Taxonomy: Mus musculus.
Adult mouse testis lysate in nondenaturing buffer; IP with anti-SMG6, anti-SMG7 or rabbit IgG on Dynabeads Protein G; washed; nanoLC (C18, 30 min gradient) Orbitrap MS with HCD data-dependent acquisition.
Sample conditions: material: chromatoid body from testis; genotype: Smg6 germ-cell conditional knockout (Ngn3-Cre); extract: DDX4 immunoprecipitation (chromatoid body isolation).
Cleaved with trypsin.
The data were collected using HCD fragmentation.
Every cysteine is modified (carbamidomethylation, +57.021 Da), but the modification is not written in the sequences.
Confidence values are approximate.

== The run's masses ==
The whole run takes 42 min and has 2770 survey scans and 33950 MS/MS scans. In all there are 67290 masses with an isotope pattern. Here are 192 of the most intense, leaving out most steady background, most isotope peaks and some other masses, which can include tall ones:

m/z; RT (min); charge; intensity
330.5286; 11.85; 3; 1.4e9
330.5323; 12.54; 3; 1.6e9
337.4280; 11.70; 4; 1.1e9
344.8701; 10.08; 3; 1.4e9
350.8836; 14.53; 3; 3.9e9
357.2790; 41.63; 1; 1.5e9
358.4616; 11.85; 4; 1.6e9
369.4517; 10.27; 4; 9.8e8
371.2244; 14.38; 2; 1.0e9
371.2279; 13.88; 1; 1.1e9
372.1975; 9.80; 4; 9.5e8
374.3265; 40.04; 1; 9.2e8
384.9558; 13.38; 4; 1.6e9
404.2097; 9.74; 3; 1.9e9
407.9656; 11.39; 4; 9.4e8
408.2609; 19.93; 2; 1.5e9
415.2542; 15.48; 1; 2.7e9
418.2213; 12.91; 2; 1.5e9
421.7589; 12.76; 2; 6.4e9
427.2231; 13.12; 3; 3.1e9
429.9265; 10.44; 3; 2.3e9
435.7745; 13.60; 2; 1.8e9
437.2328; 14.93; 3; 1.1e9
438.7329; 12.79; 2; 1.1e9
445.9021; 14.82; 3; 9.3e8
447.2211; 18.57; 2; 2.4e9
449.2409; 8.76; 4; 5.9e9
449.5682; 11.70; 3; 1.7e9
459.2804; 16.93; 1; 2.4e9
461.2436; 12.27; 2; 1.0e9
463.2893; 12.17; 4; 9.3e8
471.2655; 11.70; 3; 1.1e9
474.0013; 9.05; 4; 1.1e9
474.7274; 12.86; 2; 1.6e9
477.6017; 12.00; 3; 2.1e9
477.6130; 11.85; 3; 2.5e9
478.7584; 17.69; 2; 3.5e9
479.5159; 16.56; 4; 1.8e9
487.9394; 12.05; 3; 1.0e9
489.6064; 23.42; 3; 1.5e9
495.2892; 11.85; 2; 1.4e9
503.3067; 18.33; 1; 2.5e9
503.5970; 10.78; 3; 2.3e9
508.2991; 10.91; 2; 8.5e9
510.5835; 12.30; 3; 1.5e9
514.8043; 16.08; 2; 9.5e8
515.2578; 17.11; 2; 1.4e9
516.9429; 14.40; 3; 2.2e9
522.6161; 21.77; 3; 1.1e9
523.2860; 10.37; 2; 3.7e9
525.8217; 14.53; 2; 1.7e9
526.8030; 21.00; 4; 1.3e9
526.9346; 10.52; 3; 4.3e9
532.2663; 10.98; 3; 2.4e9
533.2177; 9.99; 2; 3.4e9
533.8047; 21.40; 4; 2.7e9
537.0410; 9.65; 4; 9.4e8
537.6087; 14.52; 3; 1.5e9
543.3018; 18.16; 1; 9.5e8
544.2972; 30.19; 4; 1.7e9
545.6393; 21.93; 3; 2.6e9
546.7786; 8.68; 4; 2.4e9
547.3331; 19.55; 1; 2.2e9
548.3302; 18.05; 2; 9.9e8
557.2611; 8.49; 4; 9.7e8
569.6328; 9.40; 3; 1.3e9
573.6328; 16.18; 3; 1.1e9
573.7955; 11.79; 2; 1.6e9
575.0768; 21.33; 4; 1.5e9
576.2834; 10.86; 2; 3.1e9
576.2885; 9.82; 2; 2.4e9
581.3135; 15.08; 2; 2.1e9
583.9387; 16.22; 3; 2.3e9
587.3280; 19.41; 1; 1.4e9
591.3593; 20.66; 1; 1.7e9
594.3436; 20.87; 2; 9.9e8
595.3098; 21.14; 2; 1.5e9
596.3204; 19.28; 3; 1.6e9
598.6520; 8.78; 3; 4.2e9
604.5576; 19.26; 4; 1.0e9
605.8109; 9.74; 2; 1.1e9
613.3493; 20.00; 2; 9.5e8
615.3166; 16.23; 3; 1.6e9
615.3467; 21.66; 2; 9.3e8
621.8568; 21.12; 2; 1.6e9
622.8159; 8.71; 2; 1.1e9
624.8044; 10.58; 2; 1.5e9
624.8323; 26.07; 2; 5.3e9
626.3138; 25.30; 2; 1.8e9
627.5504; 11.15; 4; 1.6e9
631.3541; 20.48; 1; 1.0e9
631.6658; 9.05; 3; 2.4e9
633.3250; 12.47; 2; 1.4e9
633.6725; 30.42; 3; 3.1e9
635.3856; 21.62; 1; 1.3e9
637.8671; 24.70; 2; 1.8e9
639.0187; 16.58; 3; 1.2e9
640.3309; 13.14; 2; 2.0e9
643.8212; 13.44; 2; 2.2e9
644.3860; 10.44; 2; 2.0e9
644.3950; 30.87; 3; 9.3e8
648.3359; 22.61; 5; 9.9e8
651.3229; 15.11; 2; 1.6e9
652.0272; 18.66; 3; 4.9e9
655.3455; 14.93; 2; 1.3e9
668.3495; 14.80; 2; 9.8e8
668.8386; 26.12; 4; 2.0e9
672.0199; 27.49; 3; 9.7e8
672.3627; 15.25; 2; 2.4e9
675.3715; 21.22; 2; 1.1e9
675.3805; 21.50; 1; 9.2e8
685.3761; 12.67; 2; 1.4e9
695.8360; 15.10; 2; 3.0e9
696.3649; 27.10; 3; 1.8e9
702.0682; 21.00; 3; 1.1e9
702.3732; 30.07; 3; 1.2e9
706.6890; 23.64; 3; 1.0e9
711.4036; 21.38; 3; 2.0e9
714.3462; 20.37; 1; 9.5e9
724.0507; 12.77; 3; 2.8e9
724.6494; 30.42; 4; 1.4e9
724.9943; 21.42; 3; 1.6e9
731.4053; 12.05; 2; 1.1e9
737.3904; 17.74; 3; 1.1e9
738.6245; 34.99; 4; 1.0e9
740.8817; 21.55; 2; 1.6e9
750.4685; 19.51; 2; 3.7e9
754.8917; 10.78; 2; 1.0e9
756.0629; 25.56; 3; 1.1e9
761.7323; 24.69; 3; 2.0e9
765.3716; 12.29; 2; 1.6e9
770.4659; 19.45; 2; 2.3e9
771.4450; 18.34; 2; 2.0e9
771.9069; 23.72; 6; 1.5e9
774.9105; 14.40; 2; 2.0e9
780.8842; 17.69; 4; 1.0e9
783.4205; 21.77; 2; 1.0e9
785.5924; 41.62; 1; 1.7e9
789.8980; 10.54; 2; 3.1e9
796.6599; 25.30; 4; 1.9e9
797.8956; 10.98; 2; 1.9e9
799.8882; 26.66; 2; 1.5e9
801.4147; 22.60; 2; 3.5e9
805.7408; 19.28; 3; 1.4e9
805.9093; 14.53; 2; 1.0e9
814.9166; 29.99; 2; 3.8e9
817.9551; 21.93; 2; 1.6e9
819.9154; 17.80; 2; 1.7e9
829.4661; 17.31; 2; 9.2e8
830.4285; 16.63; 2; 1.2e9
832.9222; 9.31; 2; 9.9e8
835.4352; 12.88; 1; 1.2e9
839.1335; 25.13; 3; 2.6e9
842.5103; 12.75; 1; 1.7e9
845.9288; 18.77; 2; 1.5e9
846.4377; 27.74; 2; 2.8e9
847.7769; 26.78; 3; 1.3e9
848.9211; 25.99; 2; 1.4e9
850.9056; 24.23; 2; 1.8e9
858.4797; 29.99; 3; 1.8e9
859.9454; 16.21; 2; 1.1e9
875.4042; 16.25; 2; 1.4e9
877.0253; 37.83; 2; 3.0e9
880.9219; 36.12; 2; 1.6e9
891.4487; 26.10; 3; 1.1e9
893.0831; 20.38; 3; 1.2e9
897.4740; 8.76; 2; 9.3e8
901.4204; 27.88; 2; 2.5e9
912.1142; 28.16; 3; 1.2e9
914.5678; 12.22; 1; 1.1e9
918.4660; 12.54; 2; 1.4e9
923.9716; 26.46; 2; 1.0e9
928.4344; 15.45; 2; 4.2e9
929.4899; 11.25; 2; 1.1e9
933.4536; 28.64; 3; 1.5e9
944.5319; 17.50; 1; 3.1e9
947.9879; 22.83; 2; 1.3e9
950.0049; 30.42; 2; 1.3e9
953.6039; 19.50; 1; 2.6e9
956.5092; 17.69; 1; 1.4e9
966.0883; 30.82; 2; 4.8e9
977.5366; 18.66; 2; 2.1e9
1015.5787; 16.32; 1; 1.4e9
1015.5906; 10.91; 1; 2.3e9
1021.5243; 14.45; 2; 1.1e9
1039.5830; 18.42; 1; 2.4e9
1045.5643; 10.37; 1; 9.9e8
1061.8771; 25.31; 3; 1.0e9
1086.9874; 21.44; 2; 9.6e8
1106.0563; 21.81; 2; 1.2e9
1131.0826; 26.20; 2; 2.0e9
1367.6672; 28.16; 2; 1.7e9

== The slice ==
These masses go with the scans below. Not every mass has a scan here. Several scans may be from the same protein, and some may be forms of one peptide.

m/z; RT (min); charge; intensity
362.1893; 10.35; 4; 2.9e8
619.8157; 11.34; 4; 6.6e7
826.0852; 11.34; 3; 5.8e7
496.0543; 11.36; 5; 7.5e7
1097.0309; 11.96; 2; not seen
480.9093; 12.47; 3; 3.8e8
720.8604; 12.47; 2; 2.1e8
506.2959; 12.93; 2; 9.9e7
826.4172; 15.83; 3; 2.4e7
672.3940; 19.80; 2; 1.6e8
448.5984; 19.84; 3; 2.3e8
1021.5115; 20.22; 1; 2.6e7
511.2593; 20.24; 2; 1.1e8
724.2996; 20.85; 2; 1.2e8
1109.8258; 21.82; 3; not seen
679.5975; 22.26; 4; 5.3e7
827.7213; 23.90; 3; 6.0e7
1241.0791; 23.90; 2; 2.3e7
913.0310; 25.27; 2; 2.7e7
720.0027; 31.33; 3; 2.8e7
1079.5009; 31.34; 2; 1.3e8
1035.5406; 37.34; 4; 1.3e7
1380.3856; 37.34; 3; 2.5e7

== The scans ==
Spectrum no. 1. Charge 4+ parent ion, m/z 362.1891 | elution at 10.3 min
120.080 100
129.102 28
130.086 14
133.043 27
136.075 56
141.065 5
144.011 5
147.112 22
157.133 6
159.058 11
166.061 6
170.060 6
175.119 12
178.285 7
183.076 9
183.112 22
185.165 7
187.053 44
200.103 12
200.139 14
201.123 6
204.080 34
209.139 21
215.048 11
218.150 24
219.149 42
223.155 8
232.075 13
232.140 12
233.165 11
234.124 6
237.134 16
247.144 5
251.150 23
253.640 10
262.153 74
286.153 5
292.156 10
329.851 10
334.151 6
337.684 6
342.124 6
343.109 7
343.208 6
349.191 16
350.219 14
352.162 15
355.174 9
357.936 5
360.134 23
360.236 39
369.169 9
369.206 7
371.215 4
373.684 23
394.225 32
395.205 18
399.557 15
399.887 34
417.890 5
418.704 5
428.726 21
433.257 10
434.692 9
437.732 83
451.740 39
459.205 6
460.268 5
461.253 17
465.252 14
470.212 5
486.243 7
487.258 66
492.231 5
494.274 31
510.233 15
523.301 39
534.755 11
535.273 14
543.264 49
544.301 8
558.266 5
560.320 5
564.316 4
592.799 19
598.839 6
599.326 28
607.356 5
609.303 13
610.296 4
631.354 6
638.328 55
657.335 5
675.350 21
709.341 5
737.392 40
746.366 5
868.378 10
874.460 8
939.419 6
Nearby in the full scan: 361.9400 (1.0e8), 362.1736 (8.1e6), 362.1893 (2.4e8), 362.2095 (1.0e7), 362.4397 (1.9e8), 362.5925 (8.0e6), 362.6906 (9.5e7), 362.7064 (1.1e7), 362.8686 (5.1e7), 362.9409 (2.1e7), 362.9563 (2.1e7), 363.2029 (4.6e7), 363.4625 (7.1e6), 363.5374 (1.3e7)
Proposed sequence: CAQVLHVDYGRK [confident, 99%]
From: Tudor domain-containing protein 6 (Tdrd6, P61407)
Interpreted peaks: 437.732 -> y7++, 262.153 -> y4++, 136.075 -> imm(Y), 638.328 -> y5+, 737.392 -> y6+, 360.236 -> y3+, 523.301 -> y4+, 204.080 -> a2+, 494.274 -> y8++, 129.102 -> y1-H2O+, 599.326 -> y10-NH3++, 133.043 -> a1+, 360.134 -> b3+, 147.112 -> y1+, 428.726 -> y7-H2O++, 352.162 -> internal HVD, 350.219 -> internal VLH, 130.086 -> y1-NH3+, 232.075 -> b2+, 534.755 -> b9-H2O++, 329.851 -> y8+++, 292.156 -> y7+++, 253.640 -> y4-NH3++, 355.174 -> b6++, 874.460 -> y7+, 369.206 -> y6++, 343.109 -> b3-NH3+, 598.839 -> y10-H2O++, 459.205 -> b4+, 343.208 -> y3-NH3+, 342.124 -> b3-H2O+, 709.341 -> b6+, 357.936 -> parent-NH3++++

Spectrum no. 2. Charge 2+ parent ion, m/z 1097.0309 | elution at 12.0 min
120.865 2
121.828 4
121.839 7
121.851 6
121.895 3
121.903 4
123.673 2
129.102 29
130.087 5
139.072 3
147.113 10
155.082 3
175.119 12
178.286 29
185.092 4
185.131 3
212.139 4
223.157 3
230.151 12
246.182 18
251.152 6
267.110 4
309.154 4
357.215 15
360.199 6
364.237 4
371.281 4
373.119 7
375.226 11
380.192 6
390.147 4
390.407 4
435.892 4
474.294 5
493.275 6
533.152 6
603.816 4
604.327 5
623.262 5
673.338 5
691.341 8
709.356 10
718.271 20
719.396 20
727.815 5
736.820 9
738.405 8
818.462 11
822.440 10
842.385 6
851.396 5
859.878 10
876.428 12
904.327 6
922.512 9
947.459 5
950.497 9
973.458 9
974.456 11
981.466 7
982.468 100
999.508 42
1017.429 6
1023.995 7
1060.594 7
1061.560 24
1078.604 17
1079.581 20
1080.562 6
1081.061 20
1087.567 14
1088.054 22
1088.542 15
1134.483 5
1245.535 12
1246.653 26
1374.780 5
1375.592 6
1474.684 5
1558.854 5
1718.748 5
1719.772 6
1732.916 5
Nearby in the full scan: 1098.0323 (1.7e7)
Proposed sequence: TKPDCCGKGELEVGSTVEVK [confident, 99%]
From: Tudor domain-containing protein 6 (Tdrd6, P61407)
Interpreted peaks: 982.468 -> y18++, 129.102 -> y1-H2O+, 1246.653 -> y12+, 719.396 -> y7+, 718.271 -> internal PDCCGK, 246.182 -> y2+, 357.215 -> y3-H2O+, 876.428 -> y16++, 230.151 -> b2+, 375.226 -> y3+, 818.462 -> y8+, 974.456 -> b18++, 147.113 -> y1+, 973.458 -> y18-H2O++, 1023.995 -> b19++, 373.119 -> internal PDC, 1060.594 -> y10+, 533.152 -> internal PDCC, 1719.772 -> b16+, 1375.592 -> b12+, 851.396 -> b16-H2O++, 474.294 -> y4+, 1474.684 -> b13+, 130.087 -> y1-NH3+, 212.139 -> b2-H2O+

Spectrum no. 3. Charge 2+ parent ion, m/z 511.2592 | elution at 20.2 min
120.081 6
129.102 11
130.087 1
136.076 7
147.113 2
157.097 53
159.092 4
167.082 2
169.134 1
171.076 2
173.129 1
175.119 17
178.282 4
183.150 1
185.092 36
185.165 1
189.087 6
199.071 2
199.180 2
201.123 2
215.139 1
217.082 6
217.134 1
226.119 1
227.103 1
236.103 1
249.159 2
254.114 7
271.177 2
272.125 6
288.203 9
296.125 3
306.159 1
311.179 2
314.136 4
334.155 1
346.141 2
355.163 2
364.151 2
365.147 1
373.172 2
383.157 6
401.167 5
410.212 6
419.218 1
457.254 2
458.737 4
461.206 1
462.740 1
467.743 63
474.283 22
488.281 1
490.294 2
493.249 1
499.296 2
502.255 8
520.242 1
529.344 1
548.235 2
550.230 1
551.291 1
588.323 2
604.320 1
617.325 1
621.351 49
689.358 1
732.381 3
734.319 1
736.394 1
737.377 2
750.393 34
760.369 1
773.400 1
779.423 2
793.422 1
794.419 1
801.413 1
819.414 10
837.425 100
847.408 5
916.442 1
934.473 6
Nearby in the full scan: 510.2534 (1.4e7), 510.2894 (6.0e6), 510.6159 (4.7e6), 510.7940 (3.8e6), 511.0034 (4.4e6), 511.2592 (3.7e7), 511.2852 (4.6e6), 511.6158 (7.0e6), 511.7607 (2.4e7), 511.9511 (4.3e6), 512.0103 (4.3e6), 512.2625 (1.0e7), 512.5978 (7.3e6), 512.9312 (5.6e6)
Proposed sequence: SPSEFWIR [confident, 99%]
From: Tudor domain-containing protein 6 (Tdrd6, P61407)
Interpreted peaks: 837.425 -> y6+, 467.743 -> y7++, 157.097 -> a2+, 621.351 -> y4+, 185.092 -> b2+, 750.393 -> y5+, 474.283 -> y3+, 175.119 -> y1+, 819.414 -> y6-H2O+, 288.203 -> y2+, 502.255 -> parent-H2O++, 254.114 -> b3-H2O+, 120.081 -> imm(F), 272.125 -> b3+, 217.082 -> internal SE, 189.087 -> internal SE-CO, 934.473 -> y7+, 383.157 -> b4-H2O+, 410.212 -> y6-H2O++, 401.167 -> b4+, 458.737 -> y7-H2O++, 159.092 -> imm(W), 314.136 -> internal PSE, 296.125 -> internal PSE-H2O, 732.381 -> y5-H2O+, 199.071 -> internal SE-H2O, 271.177 -> y2-NH3+, 364.151 -> internal SEF, 167.082 -> b2-H2O+, 346.141 -> internal SEF-H2O, 373.172 -> a4+, 548.235 -> b5+, 311.179 -> y4++, 457.254 -> y3-NH3+, 334.155 -> internal FW, 520.242 -> a5+, 461.206 -> internal PSEF, 550.230 -> internal SEFW, 419.218 -> y6++, 734.319 -> b6+, 306.159 -> internal FW-CO, 760.369 -> internal PSEFWI, 604.320 -> y4-NH3+

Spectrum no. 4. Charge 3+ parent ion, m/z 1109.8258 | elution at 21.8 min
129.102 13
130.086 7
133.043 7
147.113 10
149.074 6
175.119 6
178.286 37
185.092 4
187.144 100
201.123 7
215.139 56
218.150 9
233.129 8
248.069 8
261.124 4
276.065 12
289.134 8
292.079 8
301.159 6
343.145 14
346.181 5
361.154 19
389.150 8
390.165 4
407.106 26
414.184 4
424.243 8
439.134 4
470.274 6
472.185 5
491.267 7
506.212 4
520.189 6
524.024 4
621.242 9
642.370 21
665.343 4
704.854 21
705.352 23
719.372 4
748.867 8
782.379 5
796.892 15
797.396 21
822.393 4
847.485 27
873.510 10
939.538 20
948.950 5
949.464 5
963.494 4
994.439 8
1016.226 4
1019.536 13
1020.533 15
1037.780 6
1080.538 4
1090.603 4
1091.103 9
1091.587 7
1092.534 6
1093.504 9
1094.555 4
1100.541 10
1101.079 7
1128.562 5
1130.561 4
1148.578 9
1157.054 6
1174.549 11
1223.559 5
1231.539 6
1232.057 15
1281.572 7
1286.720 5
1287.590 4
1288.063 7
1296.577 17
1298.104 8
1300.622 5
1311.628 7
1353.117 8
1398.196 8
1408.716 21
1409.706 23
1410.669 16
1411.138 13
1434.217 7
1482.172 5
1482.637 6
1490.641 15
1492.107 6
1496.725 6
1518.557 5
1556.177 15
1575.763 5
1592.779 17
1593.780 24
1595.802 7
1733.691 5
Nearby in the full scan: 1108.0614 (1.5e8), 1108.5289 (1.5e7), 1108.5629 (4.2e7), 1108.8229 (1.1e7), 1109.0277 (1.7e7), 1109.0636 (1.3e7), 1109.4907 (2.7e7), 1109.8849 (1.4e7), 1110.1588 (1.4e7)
Proposed sequence: TLMCDIEDYCKSSEPSPYEGDTRVCLAK via the M+3 peak [confident, 99%]
From: Tudor domain-containing protein 6 (Tdrd6, P61407)
Interpreted peaks: 187.144 -> a2+, 215.139 -> b2+, 847.485 -> y7+, 407.106 -> internal MCD, 1593.780 -> y14+ isotope, 705.352 -> y12++ isotope, 1408.716 -> y12+, 704.854 -> y12++, 797.396 -> y14++ isotope, 1592.779 -> y14+, 796.892 -> y14++, 1020.533 -> y9+ isotope, 129.102 -> y1-H2O+, 1019.536 -> y9+, 147.113 -> y1+, 1148.578 -> y10+, 218.150 -> y2+, 621.242 -> b5+, 424.243 -> y7++, 389.150 -> internal CDI, 133.043 -> imm(C(cam)), 201.123 -> y2-NH3+, 491.267 -> y4+, 130.086 -> y1-NH3+, 1311.628 -> y11+, 520.189 -> internal LMCD, 1231.539 -> y21++, 346.181 -> b3+, 1575.763 -> y14-NH3+, 390.165 -> internal PYE, 1130.561 -> y10-H2O+, 506.212 -> b4+

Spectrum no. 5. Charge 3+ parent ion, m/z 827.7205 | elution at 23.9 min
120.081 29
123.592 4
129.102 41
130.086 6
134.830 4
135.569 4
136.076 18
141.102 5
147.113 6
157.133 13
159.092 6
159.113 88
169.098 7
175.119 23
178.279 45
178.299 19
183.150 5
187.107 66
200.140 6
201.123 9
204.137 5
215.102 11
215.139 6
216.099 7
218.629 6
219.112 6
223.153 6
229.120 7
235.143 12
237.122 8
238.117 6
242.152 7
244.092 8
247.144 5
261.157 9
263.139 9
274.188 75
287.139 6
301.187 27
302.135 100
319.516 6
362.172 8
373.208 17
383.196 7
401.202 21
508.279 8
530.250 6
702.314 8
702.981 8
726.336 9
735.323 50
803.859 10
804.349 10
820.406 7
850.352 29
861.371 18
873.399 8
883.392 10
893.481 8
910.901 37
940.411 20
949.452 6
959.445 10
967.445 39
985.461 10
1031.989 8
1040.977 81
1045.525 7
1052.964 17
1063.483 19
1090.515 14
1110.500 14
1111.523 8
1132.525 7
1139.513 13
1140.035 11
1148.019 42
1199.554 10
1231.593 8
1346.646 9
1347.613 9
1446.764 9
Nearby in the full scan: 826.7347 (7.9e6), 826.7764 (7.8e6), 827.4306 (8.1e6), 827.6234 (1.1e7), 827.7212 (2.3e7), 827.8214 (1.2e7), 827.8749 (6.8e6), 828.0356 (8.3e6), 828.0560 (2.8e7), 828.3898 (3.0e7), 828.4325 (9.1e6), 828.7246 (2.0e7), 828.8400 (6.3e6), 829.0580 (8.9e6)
Proposed sequence: SVDVFLVDRGNSENVDWCDVR [confident, 99%]
From: Tudor domain-containing protein 6 (Tdrd6, P61407)
Interpreted peaks: 302.135 -> b3+, 159.113 -> a2+, 1040.977 -> y17++, 274.188 -> y2+, 187.107 -> b2+, 735.323 -> y5+, 1148.019 -> y19++, 967.445 -> y16++, 910.901 -> y15++, 850.352 -> y6+, 120.081 -> imm(F), 175.119 -> y1+, 401.202 -> b4+, 861.371 -> y14++, 373.208 -> a4+, 1090.515 -> y18++, 1139.513 -> y19-NH3++, 215.102 -> internal VD, 803.859 -> y13++, 261.157 -> internal FL, 362.172 -> internal DVF, 244.092 -> internal EN, 216.099 -> internal EN-CO, 169.098 -> b2-H2O+, 383.196 -> b4-H2O+, 159.092 -> imm(W), 247.144 -> internal VF

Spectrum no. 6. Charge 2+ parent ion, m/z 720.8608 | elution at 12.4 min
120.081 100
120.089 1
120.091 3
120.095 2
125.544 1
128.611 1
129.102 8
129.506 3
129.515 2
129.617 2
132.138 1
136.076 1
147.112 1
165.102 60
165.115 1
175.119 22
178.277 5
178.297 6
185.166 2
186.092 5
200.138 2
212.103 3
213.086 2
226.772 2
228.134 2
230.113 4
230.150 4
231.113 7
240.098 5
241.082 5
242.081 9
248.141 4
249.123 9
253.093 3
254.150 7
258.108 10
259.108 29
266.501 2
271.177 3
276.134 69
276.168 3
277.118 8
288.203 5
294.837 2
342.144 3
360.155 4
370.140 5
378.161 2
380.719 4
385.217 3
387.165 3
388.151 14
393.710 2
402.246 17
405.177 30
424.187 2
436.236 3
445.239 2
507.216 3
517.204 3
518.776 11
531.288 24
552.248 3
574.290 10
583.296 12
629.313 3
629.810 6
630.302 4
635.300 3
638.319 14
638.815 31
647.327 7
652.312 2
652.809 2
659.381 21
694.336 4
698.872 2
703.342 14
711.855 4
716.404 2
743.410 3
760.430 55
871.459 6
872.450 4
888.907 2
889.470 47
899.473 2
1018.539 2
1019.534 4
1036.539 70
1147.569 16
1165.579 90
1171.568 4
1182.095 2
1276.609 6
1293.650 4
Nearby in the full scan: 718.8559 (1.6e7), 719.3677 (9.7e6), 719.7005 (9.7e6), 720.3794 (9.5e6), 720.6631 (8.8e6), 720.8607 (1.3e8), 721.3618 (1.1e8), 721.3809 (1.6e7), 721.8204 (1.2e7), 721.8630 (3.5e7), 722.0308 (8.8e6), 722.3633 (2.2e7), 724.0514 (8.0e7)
Proposed sequence: FQEFETKENIR [confident, 99%]
From: Tudor domain-containing protein 6 (Tdrd6, P61407)
Interpreted peaks: 120.081 -> imm(F), 1165.579 -> y9+, 1036.539 -> y8+, 276.134 -> b2+, 760.430 -> y6+, 889.470 -> y7+, 638.815 -> y10-NH3++, 405.177 -> b3+, 259.108 -> b2-NH3+, 531.288 -> y4+, 175.119 -> y1+, 659.381 -> y5+, 402.246 -> y3+, 1147.569 -> y9-H2O+, 638.319 -> y10-H2O++, 388.151 -> b3-NH3+, 583.296 -> y9++, 518.776 -> y8++, 574.290 -> y9-H2O++, 258.108 -> internal QE, 249.123 -> internal EF-CO, 277.118 -> internal EF, 647.327 -> y10++, 871.459 -> y7-H2O+, 1276.609 -> y10-NH3+, 288.203 -> y2+, 240.098 -> internal QE-H2O, 711.855 -> parent-H2O++, 380.719 -> y6++, 230.150 -> internal TK, 248.141 -> a2+, 230.113 -> internal QE-CO, 1293.650 -> y10+, 872.450 -> y7-NH3+, 436.236 -> y7-H2O++, 743.410 -> y6-NH3+, 387.165 -> b3-H2O+, 271.177 -> y2-NH3+, 552.248 -> b4+, 385.217 -> y3-NH3+, 1018.539 -> y8-H2O+, 445.239 -> y7++, 200.138 -> internal NI-CO, 228.134 -> internal NI

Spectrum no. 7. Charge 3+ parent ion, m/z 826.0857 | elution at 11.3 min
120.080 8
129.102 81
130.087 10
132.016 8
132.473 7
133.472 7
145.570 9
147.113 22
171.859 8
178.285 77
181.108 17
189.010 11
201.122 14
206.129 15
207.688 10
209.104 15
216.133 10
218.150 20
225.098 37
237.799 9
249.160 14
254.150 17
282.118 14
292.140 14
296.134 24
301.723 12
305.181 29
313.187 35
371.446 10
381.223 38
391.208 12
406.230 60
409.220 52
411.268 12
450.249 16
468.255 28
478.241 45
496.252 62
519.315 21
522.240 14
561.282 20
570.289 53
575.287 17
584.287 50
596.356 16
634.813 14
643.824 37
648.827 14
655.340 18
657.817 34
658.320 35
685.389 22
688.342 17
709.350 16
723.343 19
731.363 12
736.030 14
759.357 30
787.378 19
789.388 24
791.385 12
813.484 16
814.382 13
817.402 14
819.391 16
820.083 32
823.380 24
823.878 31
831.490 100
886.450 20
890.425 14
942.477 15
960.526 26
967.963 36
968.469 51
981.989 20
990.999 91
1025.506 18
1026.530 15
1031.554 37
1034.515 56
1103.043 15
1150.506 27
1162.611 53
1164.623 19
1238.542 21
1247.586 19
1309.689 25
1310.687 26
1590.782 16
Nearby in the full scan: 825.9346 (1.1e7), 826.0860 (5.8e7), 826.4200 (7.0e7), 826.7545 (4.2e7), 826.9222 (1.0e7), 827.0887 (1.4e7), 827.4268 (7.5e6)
Proposed sequence: LSAHSPGHVSGHFMAEPSKITSAK [confident, 99%]
From: Tudor domain-containing protein 6 (Tdrd6, P61407)
Interpreted peaks: 831.490 -> y8+, 990.999 -> y19++, 129.102 -> y1-H2O+, 496.252 -> b5+, 406.230 -> y4+, 1034.515 -> y20++, 1162.611 -> y11+, 409.220 -> b4+, 584.287 -> b12++, 478.241 -> b5-H2O+, 381.223 -> a4+, 1031.554 -> y10+, 225.098 -> internal HS, 658.320 -> b13++ isotope, 313.187 -> internal PSK, 657.817 -> b13++, 820.083 -> parent-H2O+++, 823.878 -> b16++ isotope, 305.181 -> y3+, 468.255 -> a5+, 1310.687 -> y12+ isotope, 960.526 -> y9+, 1309.689 -> y12+, 296.134 -> internal SAH, 823.380 -> b16++, 147.113 -> y1+, 519.315 -> y5+, 218.150 -> y2+, 981.989 -> y19-H2O++, 886.450 -> b9+, 723.343 -> b14++, 787.378 -> b8+, 1025.506 -> y20-H2O++, 655.340 -> y12++, 181.108 -> internal AH-CO, 254.150 -> b3-H2O+, 575.287 -> b6-H2O+, 1590.782 -> y15+, 813.484 -> y8-H2O+, 942.477 -> y18++, 209.104 -> internal AH, 1103.043 -> y21++, 292.140 -> internal PGH, 201.122 -> b2+, 282.118 -> internal SGH, 814.382 -> b16-H2O++, 391.208 -> b4-H2O+, 130.087 -> y1-NH3+, 216.133 -> internal SK, 120.080 -> imm(F)

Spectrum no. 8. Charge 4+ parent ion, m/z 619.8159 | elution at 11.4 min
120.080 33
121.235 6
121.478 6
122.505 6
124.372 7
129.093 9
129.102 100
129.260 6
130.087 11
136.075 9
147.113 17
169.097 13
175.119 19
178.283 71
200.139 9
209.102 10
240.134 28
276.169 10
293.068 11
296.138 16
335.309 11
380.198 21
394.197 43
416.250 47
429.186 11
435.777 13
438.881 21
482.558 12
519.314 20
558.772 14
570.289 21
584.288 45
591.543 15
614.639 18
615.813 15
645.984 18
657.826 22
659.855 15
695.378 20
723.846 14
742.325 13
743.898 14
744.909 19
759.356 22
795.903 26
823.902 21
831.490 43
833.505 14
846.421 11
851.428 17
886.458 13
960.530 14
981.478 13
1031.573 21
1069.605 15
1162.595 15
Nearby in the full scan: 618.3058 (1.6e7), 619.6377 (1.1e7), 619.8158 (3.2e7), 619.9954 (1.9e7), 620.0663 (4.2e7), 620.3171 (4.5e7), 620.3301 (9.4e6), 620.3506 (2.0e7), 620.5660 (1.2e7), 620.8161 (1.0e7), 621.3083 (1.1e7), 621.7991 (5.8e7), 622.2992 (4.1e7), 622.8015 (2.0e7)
The same neutral mass as scan 7, in a different charge state and at about the same time. Shared peaks include that scan's b12++, b13++, y1+, y5+, y8+, y9+, y10+ and y11+.
Proposed sequence: LSAHSPGHVSGHFMAEPSKITSAK [fairly confident, 90%]
From: Tudor domain-containing protein 6 (Tdrd6, P61407)
Interpreted peaks: 129.102 -> y1-H2O+, 416.250 -> y8++, 584.288 -> b12++, 831.490 -> y8+, 394.197 -> b8++, 120.080 -> imm(F), 795.903 -> y15++, 657.826 -> b13++, 1031.573 -> y10+, 438.881 -> b13+++, 519.314 -> y5+, 147.113 -> y1+, 296.138 -> internal SAH, 1162.595 -> y11+, 591.543 -> y23++++, 960.530 -> y9+, 886.458 -> b9+, 482.558 -> b14+++, 130.087 -> y1-NH3+, 429.186 -> internal SGHF, 200.139 -> y2-H2O+

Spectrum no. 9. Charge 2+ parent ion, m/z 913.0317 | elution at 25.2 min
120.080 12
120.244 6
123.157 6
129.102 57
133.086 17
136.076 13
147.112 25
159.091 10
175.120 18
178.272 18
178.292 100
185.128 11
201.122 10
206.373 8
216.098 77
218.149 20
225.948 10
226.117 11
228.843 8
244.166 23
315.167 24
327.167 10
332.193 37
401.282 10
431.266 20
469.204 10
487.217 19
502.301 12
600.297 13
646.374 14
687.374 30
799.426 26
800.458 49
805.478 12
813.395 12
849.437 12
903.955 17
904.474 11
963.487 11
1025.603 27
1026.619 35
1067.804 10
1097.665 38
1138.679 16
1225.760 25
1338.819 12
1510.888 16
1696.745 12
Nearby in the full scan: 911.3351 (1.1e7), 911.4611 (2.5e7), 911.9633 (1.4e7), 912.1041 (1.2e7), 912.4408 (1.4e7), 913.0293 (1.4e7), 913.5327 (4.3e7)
Proposed sequence: SQVGDLKALILGQAVNAK [confident, 99%]
From: Tudor domain-containing protein 6 (Tdrd6, P61407)
Interpreted peaks: 216.098 -> b2+, 129.102 -> y1-H2O+, 800.458 -> y8+, 1097.665 -> y11+, 332.193 -> y3+, 1026.619 -> y10+, 687.374 -> y7+, 1025.603 -> b10+, 799.426 -> b8+, 1225.760 -> y12+, 147.112 -> y1+, 315.167 -> b3+, 431.266 -> y4+, 218.149 -> y2+, 487.217 -> b5+, 1510.888 -> y15+, 1138.679 -> b11+, 600.297 -> b6+, 502.301 -> y5+, 805.478 -> y16++, 185.128 -> internal AL, 469.204 -> b5-H2O+, 201.122 -> y2-NH3+

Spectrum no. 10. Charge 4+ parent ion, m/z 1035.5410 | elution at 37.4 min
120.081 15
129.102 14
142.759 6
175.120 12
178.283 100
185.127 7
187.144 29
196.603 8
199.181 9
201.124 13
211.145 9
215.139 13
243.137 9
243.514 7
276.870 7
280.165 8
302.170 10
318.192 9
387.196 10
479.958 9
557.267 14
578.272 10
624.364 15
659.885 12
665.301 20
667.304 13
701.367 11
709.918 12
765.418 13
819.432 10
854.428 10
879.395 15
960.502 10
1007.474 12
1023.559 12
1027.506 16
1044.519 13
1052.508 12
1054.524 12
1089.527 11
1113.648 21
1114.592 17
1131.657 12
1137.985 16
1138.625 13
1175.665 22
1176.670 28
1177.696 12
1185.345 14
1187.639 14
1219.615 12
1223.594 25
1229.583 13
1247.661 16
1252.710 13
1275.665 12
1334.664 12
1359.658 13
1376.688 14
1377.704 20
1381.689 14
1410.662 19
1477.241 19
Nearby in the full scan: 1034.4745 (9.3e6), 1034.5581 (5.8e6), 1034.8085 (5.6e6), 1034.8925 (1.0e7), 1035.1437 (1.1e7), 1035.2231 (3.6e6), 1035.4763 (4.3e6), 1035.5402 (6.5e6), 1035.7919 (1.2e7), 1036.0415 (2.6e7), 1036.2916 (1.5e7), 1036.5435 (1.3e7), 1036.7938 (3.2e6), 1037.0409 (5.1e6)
Proposed sequence: TLSVSEALADTVSLSNLSTAQDTEKVTSDPSLLMLNFLK [tentative, 60%] or another sequence or form [tentative, 40%]
From: Tudor domain-containing protein 6 (Tdrd6, P61407), if the peptide is right
Interpreted peaks: 187.144 -> a2+, 1176.670 -> y10+ isotope, 1175.665 -> y10+, 120.081 -> imm(F), 1187.639 -> b12+, 1376.688 -> y25++, 129.102 -> y1-H2O+, 1381.689 -> b27++, 215.139 -> b2+, 765.418 -> y6+, 1219.615 -> y22++, 302.170 -> b3+

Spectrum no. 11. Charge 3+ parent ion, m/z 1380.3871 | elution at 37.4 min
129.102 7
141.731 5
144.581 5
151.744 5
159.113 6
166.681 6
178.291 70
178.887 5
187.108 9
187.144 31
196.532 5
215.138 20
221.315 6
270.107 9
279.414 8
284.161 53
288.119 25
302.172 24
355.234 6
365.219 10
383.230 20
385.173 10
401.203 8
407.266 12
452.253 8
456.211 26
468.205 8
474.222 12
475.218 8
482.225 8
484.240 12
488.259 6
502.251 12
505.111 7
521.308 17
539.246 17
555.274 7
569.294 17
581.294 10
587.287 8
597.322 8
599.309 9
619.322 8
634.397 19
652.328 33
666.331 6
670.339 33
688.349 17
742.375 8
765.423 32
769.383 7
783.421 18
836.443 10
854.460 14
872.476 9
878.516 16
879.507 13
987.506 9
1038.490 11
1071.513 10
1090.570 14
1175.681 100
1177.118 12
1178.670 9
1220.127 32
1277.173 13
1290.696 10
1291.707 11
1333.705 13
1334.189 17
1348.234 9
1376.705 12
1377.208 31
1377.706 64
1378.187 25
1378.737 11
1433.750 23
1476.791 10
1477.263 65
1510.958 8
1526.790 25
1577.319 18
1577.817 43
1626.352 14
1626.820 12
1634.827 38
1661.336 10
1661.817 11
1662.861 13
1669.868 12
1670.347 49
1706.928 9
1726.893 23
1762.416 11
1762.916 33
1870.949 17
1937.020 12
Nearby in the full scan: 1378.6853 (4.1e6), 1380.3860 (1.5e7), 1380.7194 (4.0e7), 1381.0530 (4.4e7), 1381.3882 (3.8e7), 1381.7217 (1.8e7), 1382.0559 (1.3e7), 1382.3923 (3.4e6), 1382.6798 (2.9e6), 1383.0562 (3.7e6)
Proposed sequence: TLSVSEALADTVSLSNLSTAQDTEKVTSDPSLLMLNFLK [fairly confident, 90%]
From: Tudor domain-containing protein 6 (Tdrd6, P61407)
Interpreted peaks: 1175.681 -> y10+, 1377.706 -> y25++ 2nd isotope, 284.161 -> b3-H2O+, 670.339 -> b7-H2O+, 765.423 -> y6+, 187.144 -> a2+, 1377.208 -> y25++ isotope, 288.119 -> internal SEA, 302.172 -> b3+, 215.138 -> b2+, 383.230 -> b4-H2O+, 634.397 -> y5+, 783.421 -> b8-H2O+, 521.308 -> y4+, 688.349 -> b7+, 878.516 -> y7+, 854.460 -> b9-H2O+, 474.222 -> internal DTEK, 1376.705 -> y25++, 1669.868 -> y31++, 407.266 -> y3+, 1291.707 -> y11+ isotope, 1290.696 -> y11+, 1661.336 -> y31-NH3++, 1476.791 -> y27++, 987.506 -> b10+, 270.107 -> internal SEA-H2O, 872.476 -> b9+, 599.309 -> b6-H2O+, 401.203 -> internal SEAL, 129.102 -> y1-H2O+

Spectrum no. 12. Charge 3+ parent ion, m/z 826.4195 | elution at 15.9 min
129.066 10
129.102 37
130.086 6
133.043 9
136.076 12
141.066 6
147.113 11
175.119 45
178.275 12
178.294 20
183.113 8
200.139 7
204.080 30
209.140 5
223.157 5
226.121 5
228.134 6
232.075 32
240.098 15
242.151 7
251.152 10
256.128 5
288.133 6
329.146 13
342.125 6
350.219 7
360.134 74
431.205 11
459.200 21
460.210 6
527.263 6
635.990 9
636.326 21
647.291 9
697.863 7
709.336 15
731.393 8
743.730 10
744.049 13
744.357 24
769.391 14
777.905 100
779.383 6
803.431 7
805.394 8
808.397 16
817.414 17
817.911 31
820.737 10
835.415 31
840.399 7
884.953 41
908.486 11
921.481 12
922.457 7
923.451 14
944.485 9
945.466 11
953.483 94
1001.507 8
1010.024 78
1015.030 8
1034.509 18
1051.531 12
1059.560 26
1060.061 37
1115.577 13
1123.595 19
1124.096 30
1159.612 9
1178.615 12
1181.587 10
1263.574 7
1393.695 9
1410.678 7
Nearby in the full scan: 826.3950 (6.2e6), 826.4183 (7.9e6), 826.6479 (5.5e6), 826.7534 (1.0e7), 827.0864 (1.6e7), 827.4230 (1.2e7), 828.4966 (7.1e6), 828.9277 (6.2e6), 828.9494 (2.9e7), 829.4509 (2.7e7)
Relative to scan 1, this peptide measures about 1031.51 Da heavier. Recurring here: scan 1's b2+, b3+, b4+ and b6+. Shifted by that mass, divided by the ion's charge: scan 1's y1+ to 1178.615 (y10+ here), y4++ to 777.905 (y13++ here), y7++ to 953.483 (y16++ here), y8++ to 1010.024 (y17++ here).
Proposed sequence: CAQVLHVDYGRKELVSCSSLR [confident, 99%]
From: Tudor domain-containing protein 6 (Tdrd6, P61407)
Interpreted peaks: 777.905 -> y13++, 953.483 -> y16++, 1010.024 -> y17++, 360.134 -> b3+, 175.119 -> y1+, 884.953 -> b15++, 1060.061 -> y18++ isotope, 232.075 -> b2+, 204.080 -> a2+, 1124.096 -> y19++ isotope, 1059.560 -> y18++, 459.200 -> b4+, 1123.595 -> y19++, 808.397 -> y7+, 709.336 -> b6+, 769.391 -> y13-NH3++, 921.481 -> y8+, 1178.615 -> y10+, 136.076 -> imm(Y), 431.205 -> a4+, 820.737 -> parent-NH3+++, 251.152 -> internal LH, 133.043 -> a1+, 944.485 -> y16-H2O++, 1001.507 -> y17-NH3++, 1410.678 -> b12-NH3+, 350.219 -> internal VLH, 200.139 -> internal QV-CO, 228.134 -> internal QV, 342.125 -> b3-H2O+, 223.157 -> internal LH-CO

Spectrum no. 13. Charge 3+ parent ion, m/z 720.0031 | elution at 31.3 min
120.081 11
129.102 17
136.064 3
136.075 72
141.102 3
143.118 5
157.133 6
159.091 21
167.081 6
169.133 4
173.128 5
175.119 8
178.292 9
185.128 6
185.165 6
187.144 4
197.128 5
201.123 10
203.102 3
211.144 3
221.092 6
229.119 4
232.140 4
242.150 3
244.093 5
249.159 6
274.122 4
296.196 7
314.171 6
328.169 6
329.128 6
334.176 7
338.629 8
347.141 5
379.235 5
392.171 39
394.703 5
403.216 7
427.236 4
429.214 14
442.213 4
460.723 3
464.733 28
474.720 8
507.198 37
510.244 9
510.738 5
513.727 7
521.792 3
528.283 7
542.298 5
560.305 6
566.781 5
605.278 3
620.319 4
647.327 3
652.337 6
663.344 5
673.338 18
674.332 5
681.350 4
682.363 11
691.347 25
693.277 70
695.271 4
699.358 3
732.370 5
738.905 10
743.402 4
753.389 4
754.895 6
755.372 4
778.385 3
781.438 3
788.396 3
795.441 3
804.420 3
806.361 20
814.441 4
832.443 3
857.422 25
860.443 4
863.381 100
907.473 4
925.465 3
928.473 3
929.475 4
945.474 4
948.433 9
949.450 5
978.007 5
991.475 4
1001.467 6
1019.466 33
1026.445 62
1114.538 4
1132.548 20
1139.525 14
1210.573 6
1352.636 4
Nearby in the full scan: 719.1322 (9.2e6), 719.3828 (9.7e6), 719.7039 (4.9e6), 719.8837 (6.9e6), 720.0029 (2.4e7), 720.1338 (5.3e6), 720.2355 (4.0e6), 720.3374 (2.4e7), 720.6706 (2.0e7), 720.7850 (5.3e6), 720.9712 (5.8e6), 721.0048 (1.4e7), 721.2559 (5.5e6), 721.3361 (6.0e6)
Proposed sequence: MPVVTYPCALYGLWDCGR [confident, 98%]
From: Tudor domain-containing protein 6 (Tdrd6, P61407)
Interpreted peaks: 863.381 -> y7+, 136.075 -> imm(Y), 693.277 -> y5+, 1026.445 -> y8+, 392.171 -> y3+, 507.198 -> y4+, 1019.466 -> b9+, 691.347 -> b6+, 159.091 -> imm(W), 1132.548 -> b10+, 806.361 -> y6+, 673.338 -> b6-H2O+, 1139.525 -> y9+, 201.123 -> internal VT, 948.433 -> b8+, 338.629 -> y5-NH3++, 175.119 -> y1+, 528.283 -> b5+, 513.727 -> y8++, 296.196 -> internal PVV, 334.176 -> internal LYG, 185.128 -> internal AL, 157.133 -> internal AL-CO, 328.169 -> b3+, 1210.573 -> y10+, 560.305 -> internal PVVTY, 329.128 -> internal PCA, 221.092 -> internal YG, 197.128 -> internal PV, 347.141 -> y5++, 173.128 -> internal VT-CO, 1352.636 -> b12+, 427.236 -> b4+, 442.213 -> internal PCAL, 1114.538 -> b10-H2O+, 232.140 -> y2+, 991.475 -> a9+, 169.133 -> internal PV-CO, 605.278 -> internal PCALY, 788.396 -> b7+

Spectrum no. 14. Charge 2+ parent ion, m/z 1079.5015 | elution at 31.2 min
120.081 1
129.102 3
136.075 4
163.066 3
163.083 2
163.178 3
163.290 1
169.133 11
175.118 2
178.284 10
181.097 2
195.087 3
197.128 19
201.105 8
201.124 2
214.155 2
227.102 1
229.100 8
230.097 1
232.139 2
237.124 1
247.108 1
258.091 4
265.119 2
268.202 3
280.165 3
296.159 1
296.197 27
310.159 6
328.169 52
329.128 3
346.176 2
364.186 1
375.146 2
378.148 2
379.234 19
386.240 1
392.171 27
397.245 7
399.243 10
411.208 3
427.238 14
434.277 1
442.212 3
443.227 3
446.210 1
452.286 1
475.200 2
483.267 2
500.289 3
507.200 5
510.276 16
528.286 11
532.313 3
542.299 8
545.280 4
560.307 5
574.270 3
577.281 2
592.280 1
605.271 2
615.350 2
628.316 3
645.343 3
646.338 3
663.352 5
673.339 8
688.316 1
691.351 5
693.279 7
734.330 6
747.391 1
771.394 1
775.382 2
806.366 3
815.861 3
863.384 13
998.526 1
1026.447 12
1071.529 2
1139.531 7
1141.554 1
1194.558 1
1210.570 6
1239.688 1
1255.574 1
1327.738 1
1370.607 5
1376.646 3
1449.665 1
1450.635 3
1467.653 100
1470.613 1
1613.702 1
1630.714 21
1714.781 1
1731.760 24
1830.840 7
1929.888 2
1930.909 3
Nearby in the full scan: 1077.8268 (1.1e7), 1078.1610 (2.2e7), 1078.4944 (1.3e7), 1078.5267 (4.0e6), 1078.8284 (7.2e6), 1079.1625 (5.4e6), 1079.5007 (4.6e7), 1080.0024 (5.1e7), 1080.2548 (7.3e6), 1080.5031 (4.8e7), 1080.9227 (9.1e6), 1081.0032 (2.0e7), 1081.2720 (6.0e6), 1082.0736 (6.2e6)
The same neutral mass as scan 13, in a different charge state and at about the same time. Recurring here: scan 13's y3+, y4+, y5+, y6+, y7+, y8+, y9+ and y10+.
Proposed sequence: MPVVTYPCALYGLWDCGR [confident, 99%]
From: Tudor domain-containing protein 6 (Tdrd6, P61407)
Interpreted peaks: 1467.653 -> y12+, 328.169 -> b3+, 296.197 -> internal PVV, 392.171 -> y3+, 1731.760 -> y14+, 1630.714 -> y13+, 197.128 -> internal PV, 510.276 -> b5-H2O+, 427.238 -> b4+, 863.384 -> y7+, 1026.447 -> y8+, 169.133 -> internal PV-CO, 528.286 -> b5+, 399.243 -> a4+, 201.105 -> a2+, 673.339 -> b6-H2O+, 229.100 -> b2+, 693.279 -> y5+, 397.245 -> internal PVVT, 1139.531 -> y9+, 1830.840 -> y15+, 734.330 -> y12++, 310.159 -> b3-H2O+, 1210.570 -> y10+, 1370.607 -> y11+, 560.307 -> internal PVVTY, 691.351 -> b6+, 507.200 -> y4+, 663.352 -> a6+, 258.091 -> internal PC, 136.075 -> imm(Y), 1450.635 -> y12-NH3+, 329.128 -> internal PCA, 442.212 -> internal PCAL, 500.289 -> a5+, 806.366 -> y6+, 815.861 -> y13++, 346.176 -> internal VTY-H2O, 201.124 -> internal VT, 175.118 -> y1+, 605.271 -> internal PCALY, 1929.888 -> y16+, 265.119 -> internal TY, 232.139 -> y2+, 375.146 -> y3-NH3+, 237.124 -> internal TY-CO, 230.097 -> internal PC-CO, 1613.702 -> y13-NH3+, 364.186 -> internal VTY, 247.108 -> internal TY-H2O

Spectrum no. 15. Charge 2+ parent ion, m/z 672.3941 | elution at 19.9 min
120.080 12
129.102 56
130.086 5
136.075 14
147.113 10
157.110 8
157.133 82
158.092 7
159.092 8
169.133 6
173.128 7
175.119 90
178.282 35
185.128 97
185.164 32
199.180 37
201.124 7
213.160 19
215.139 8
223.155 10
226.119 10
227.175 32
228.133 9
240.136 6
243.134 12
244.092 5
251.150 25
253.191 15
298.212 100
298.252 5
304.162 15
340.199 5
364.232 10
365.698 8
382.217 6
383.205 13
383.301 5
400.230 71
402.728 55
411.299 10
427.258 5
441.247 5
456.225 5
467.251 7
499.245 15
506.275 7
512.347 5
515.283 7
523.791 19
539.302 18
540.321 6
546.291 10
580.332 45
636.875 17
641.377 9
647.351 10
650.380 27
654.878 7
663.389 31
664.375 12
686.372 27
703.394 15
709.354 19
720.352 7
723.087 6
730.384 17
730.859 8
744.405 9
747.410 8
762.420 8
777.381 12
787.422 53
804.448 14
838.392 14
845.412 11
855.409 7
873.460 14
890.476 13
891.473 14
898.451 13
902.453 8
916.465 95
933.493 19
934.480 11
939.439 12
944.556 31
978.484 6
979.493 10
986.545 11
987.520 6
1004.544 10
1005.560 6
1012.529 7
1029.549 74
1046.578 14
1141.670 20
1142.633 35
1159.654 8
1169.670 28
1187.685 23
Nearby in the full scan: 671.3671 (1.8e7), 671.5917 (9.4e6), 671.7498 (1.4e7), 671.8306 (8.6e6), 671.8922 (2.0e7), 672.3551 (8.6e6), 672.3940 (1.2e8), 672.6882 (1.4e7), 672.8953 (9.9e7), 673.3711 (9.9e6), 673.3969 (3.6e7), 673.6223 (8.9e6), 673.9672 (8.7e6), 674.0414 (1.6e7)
Proposed sequence: ALLLETFRPQR [confident, 99%]
From: Tudor domain-containing protein 6 (Tdrd6, P61407)
Interpreted peaks: 298.212 -> b3+, 185.128 -> b2+, 916.465 -> y7-NH3+, 175.119 -> y1+, 157.133 -> a2+, 1029.549 -> y8-NH3+, 400.230 -> y3+, 402.728 -> y6++, 787.422 -> y6-NH3+, 580.332 -> y9++, 199.180 -> internal LL-CO, 1142.633 -> y9-NH3+, 227.175 -> internal LL, 663.389 -> parent-H2O++, 944.556 -> b8+, 1169.670 -> b10+, 686.372 -> y5-NH3+, 1141.670 -> a10+, 523.791 -> y8++, 933.493 -> y7+, 539.302 -> y4-NH3+, 636.875 -> y10++, 703.394 -> y5+, 804.448 -> y6+, 1046.578 -> y8+, 383.205 -> y3-NH3+, 243.134 -> internal LE, 120.080 -> imm(F), 226.119 -> internal PQ, 411.299 -> b4+, 157.110 -> y1-H2O+, 1159.654 -> y9+, 215.139 -> internal LE-CO, 515.283 -> y8-NH3++, 467.251 -> y7++, 158.092 -> y1-NH3+, 382.217 -> y3-H2O+, 383.301 -> a4+

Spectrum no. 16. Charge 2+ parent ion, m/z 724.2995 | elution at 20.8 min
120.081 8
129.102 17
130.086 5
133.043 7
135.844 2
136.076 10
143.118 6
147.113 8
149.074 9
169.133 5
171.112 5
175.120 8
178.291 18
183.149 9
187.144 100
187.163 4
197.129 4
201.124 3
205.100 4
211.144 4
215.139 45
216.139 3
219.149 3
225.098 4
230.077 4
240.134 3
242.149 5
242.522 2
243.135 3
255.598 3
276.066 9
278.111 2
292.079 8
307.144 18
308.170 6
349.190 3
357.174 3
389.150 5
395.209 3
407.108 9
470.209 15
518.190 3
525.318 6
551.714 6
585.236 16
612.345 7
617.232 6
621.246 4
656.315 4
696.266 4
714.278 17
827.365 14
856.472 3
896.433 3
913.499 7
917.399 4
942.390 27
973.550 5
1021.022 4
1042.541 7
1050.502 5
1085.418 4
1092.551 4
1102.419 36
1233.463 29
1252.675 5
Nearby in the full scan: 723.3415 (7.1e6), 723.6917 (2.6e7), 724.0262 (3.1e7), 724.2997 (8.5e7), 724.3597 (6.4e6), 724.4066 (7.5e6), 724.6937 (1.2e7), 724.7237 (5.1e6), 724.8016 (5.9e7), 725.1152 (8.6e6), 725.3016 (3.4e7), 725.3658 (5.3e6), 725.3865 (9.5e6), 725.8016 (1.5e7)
Proposed sequence: TLMCDIEDYCK [confident, 99%]
From: Tudor domain-containing protein 6 (Tdrd6, P61407)
Interpreted peaks: 187.144 -> a2+, 215.139 -> b2+, 1102.419 -> y8+, 1233.463 -> y9+, 942.390 -> y7+, 307.144 -> y2+, 714.278 -> y5+, 129.102 -> y1-H2O+, 585.236 -> y4+, 470.209 -> y3+, 827.365 -> y6+, 136.076 -> imm(Y), 407.108 -> internal MCD, 276.066 -> internal CD, 147.113 -> y1+, 292.079 -> internal MC, 133.043 -> imm(C(cam)), 617.232 -> y9++, 551.714 -> y8++, 389.150 -> internal CDI, 130.086 -> y1-NH3+, 696.266 -> y5-H2O+, 621.246 -> b5+, 197.129 -> b2-H2O+, 518.190 -> internal CDIE, 243.135 -> internal IE

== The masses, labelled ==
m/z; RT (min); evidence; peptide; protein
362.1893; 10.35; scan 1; CAQVLHVDYGRK; Tdrd6
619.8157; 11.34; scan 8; LSAHSPGHVSGHFMAEPSKITSAK; Tdrd6
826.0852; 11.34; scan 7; LSAHSPGHVSGHFMAEPSKITSAK; Tdrd6
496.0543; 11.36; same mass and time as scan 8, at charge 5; LSAHSPGHVSGHFMAEPSKITSAK; Tdrd6
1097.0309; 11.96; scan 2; TKPDCCGKGELEVGSTVEVK; Tdrd6
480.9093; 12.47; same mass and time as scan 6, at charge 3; FQEFETKENIR; Tdrd6
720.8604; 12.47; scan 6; FQEFETKENIR; Tdrd6
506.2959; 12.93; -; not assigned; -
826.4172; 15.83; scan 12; CAQVLHVDYGRKELVSCSSLR; Tdrd6
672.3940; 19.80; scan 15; ALLLETFRPQR; Tdrd6
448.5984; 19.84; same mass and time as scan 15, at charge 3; ALLLETFRPQR; Tdrd6
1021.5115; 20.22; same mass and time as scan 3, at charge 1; SPSEFWIR; Tdrd6
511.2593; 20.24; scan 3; SPSEFWIR; Tdrd6
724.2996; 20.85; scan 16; TLMCDIEDYCK; Tdrd6
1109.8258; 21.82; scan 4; TLMCDIEDYCKSSEPSPYEGDTRVCLAK via the M+3 peak; Tdrd6
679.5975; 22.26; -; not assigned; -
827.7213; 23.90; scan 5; SVDVFLVDRGNSENVDWCDVR; Tdrd6
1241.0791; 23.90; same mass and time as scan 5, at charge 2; SVDVFLVDRGNSENVDWCDVR; Tdrd6
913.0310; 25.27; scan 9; SQVGDLKALILGQAVNAK; Tdrd6
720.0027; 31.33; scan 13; MPVVTYPCALYGLWDCGR; Tdrd6
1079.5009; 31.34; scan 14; MPVVTYPCALYGLWDCGR; Tdrd6
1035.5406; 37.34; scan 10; TLSVSEALADTVSLSNLSTAQDTEKVTSDPSLLMLNFLK (uncertain); Tdrd6, if the peptide is right
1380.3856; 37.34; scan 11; TLSVSEALADTVSLSNLSTAQDTEKVTSDPSLLMLNFLK; Tdrd6

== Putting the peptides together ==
- Scans 1, 2, 3, 4, 5, 6, 7, 8, 9, 11, 12, 13, 14, 15 and 16: 13 peptides of Tudor domain-containing protein 6 (Tdrd6, P61407). These scans cover residues 328-359, 368-385, 390-407, 504-511, 570-590, 674-708, 722-780 and 803-830 of its 2134 residues. Scan 10 may belong here too.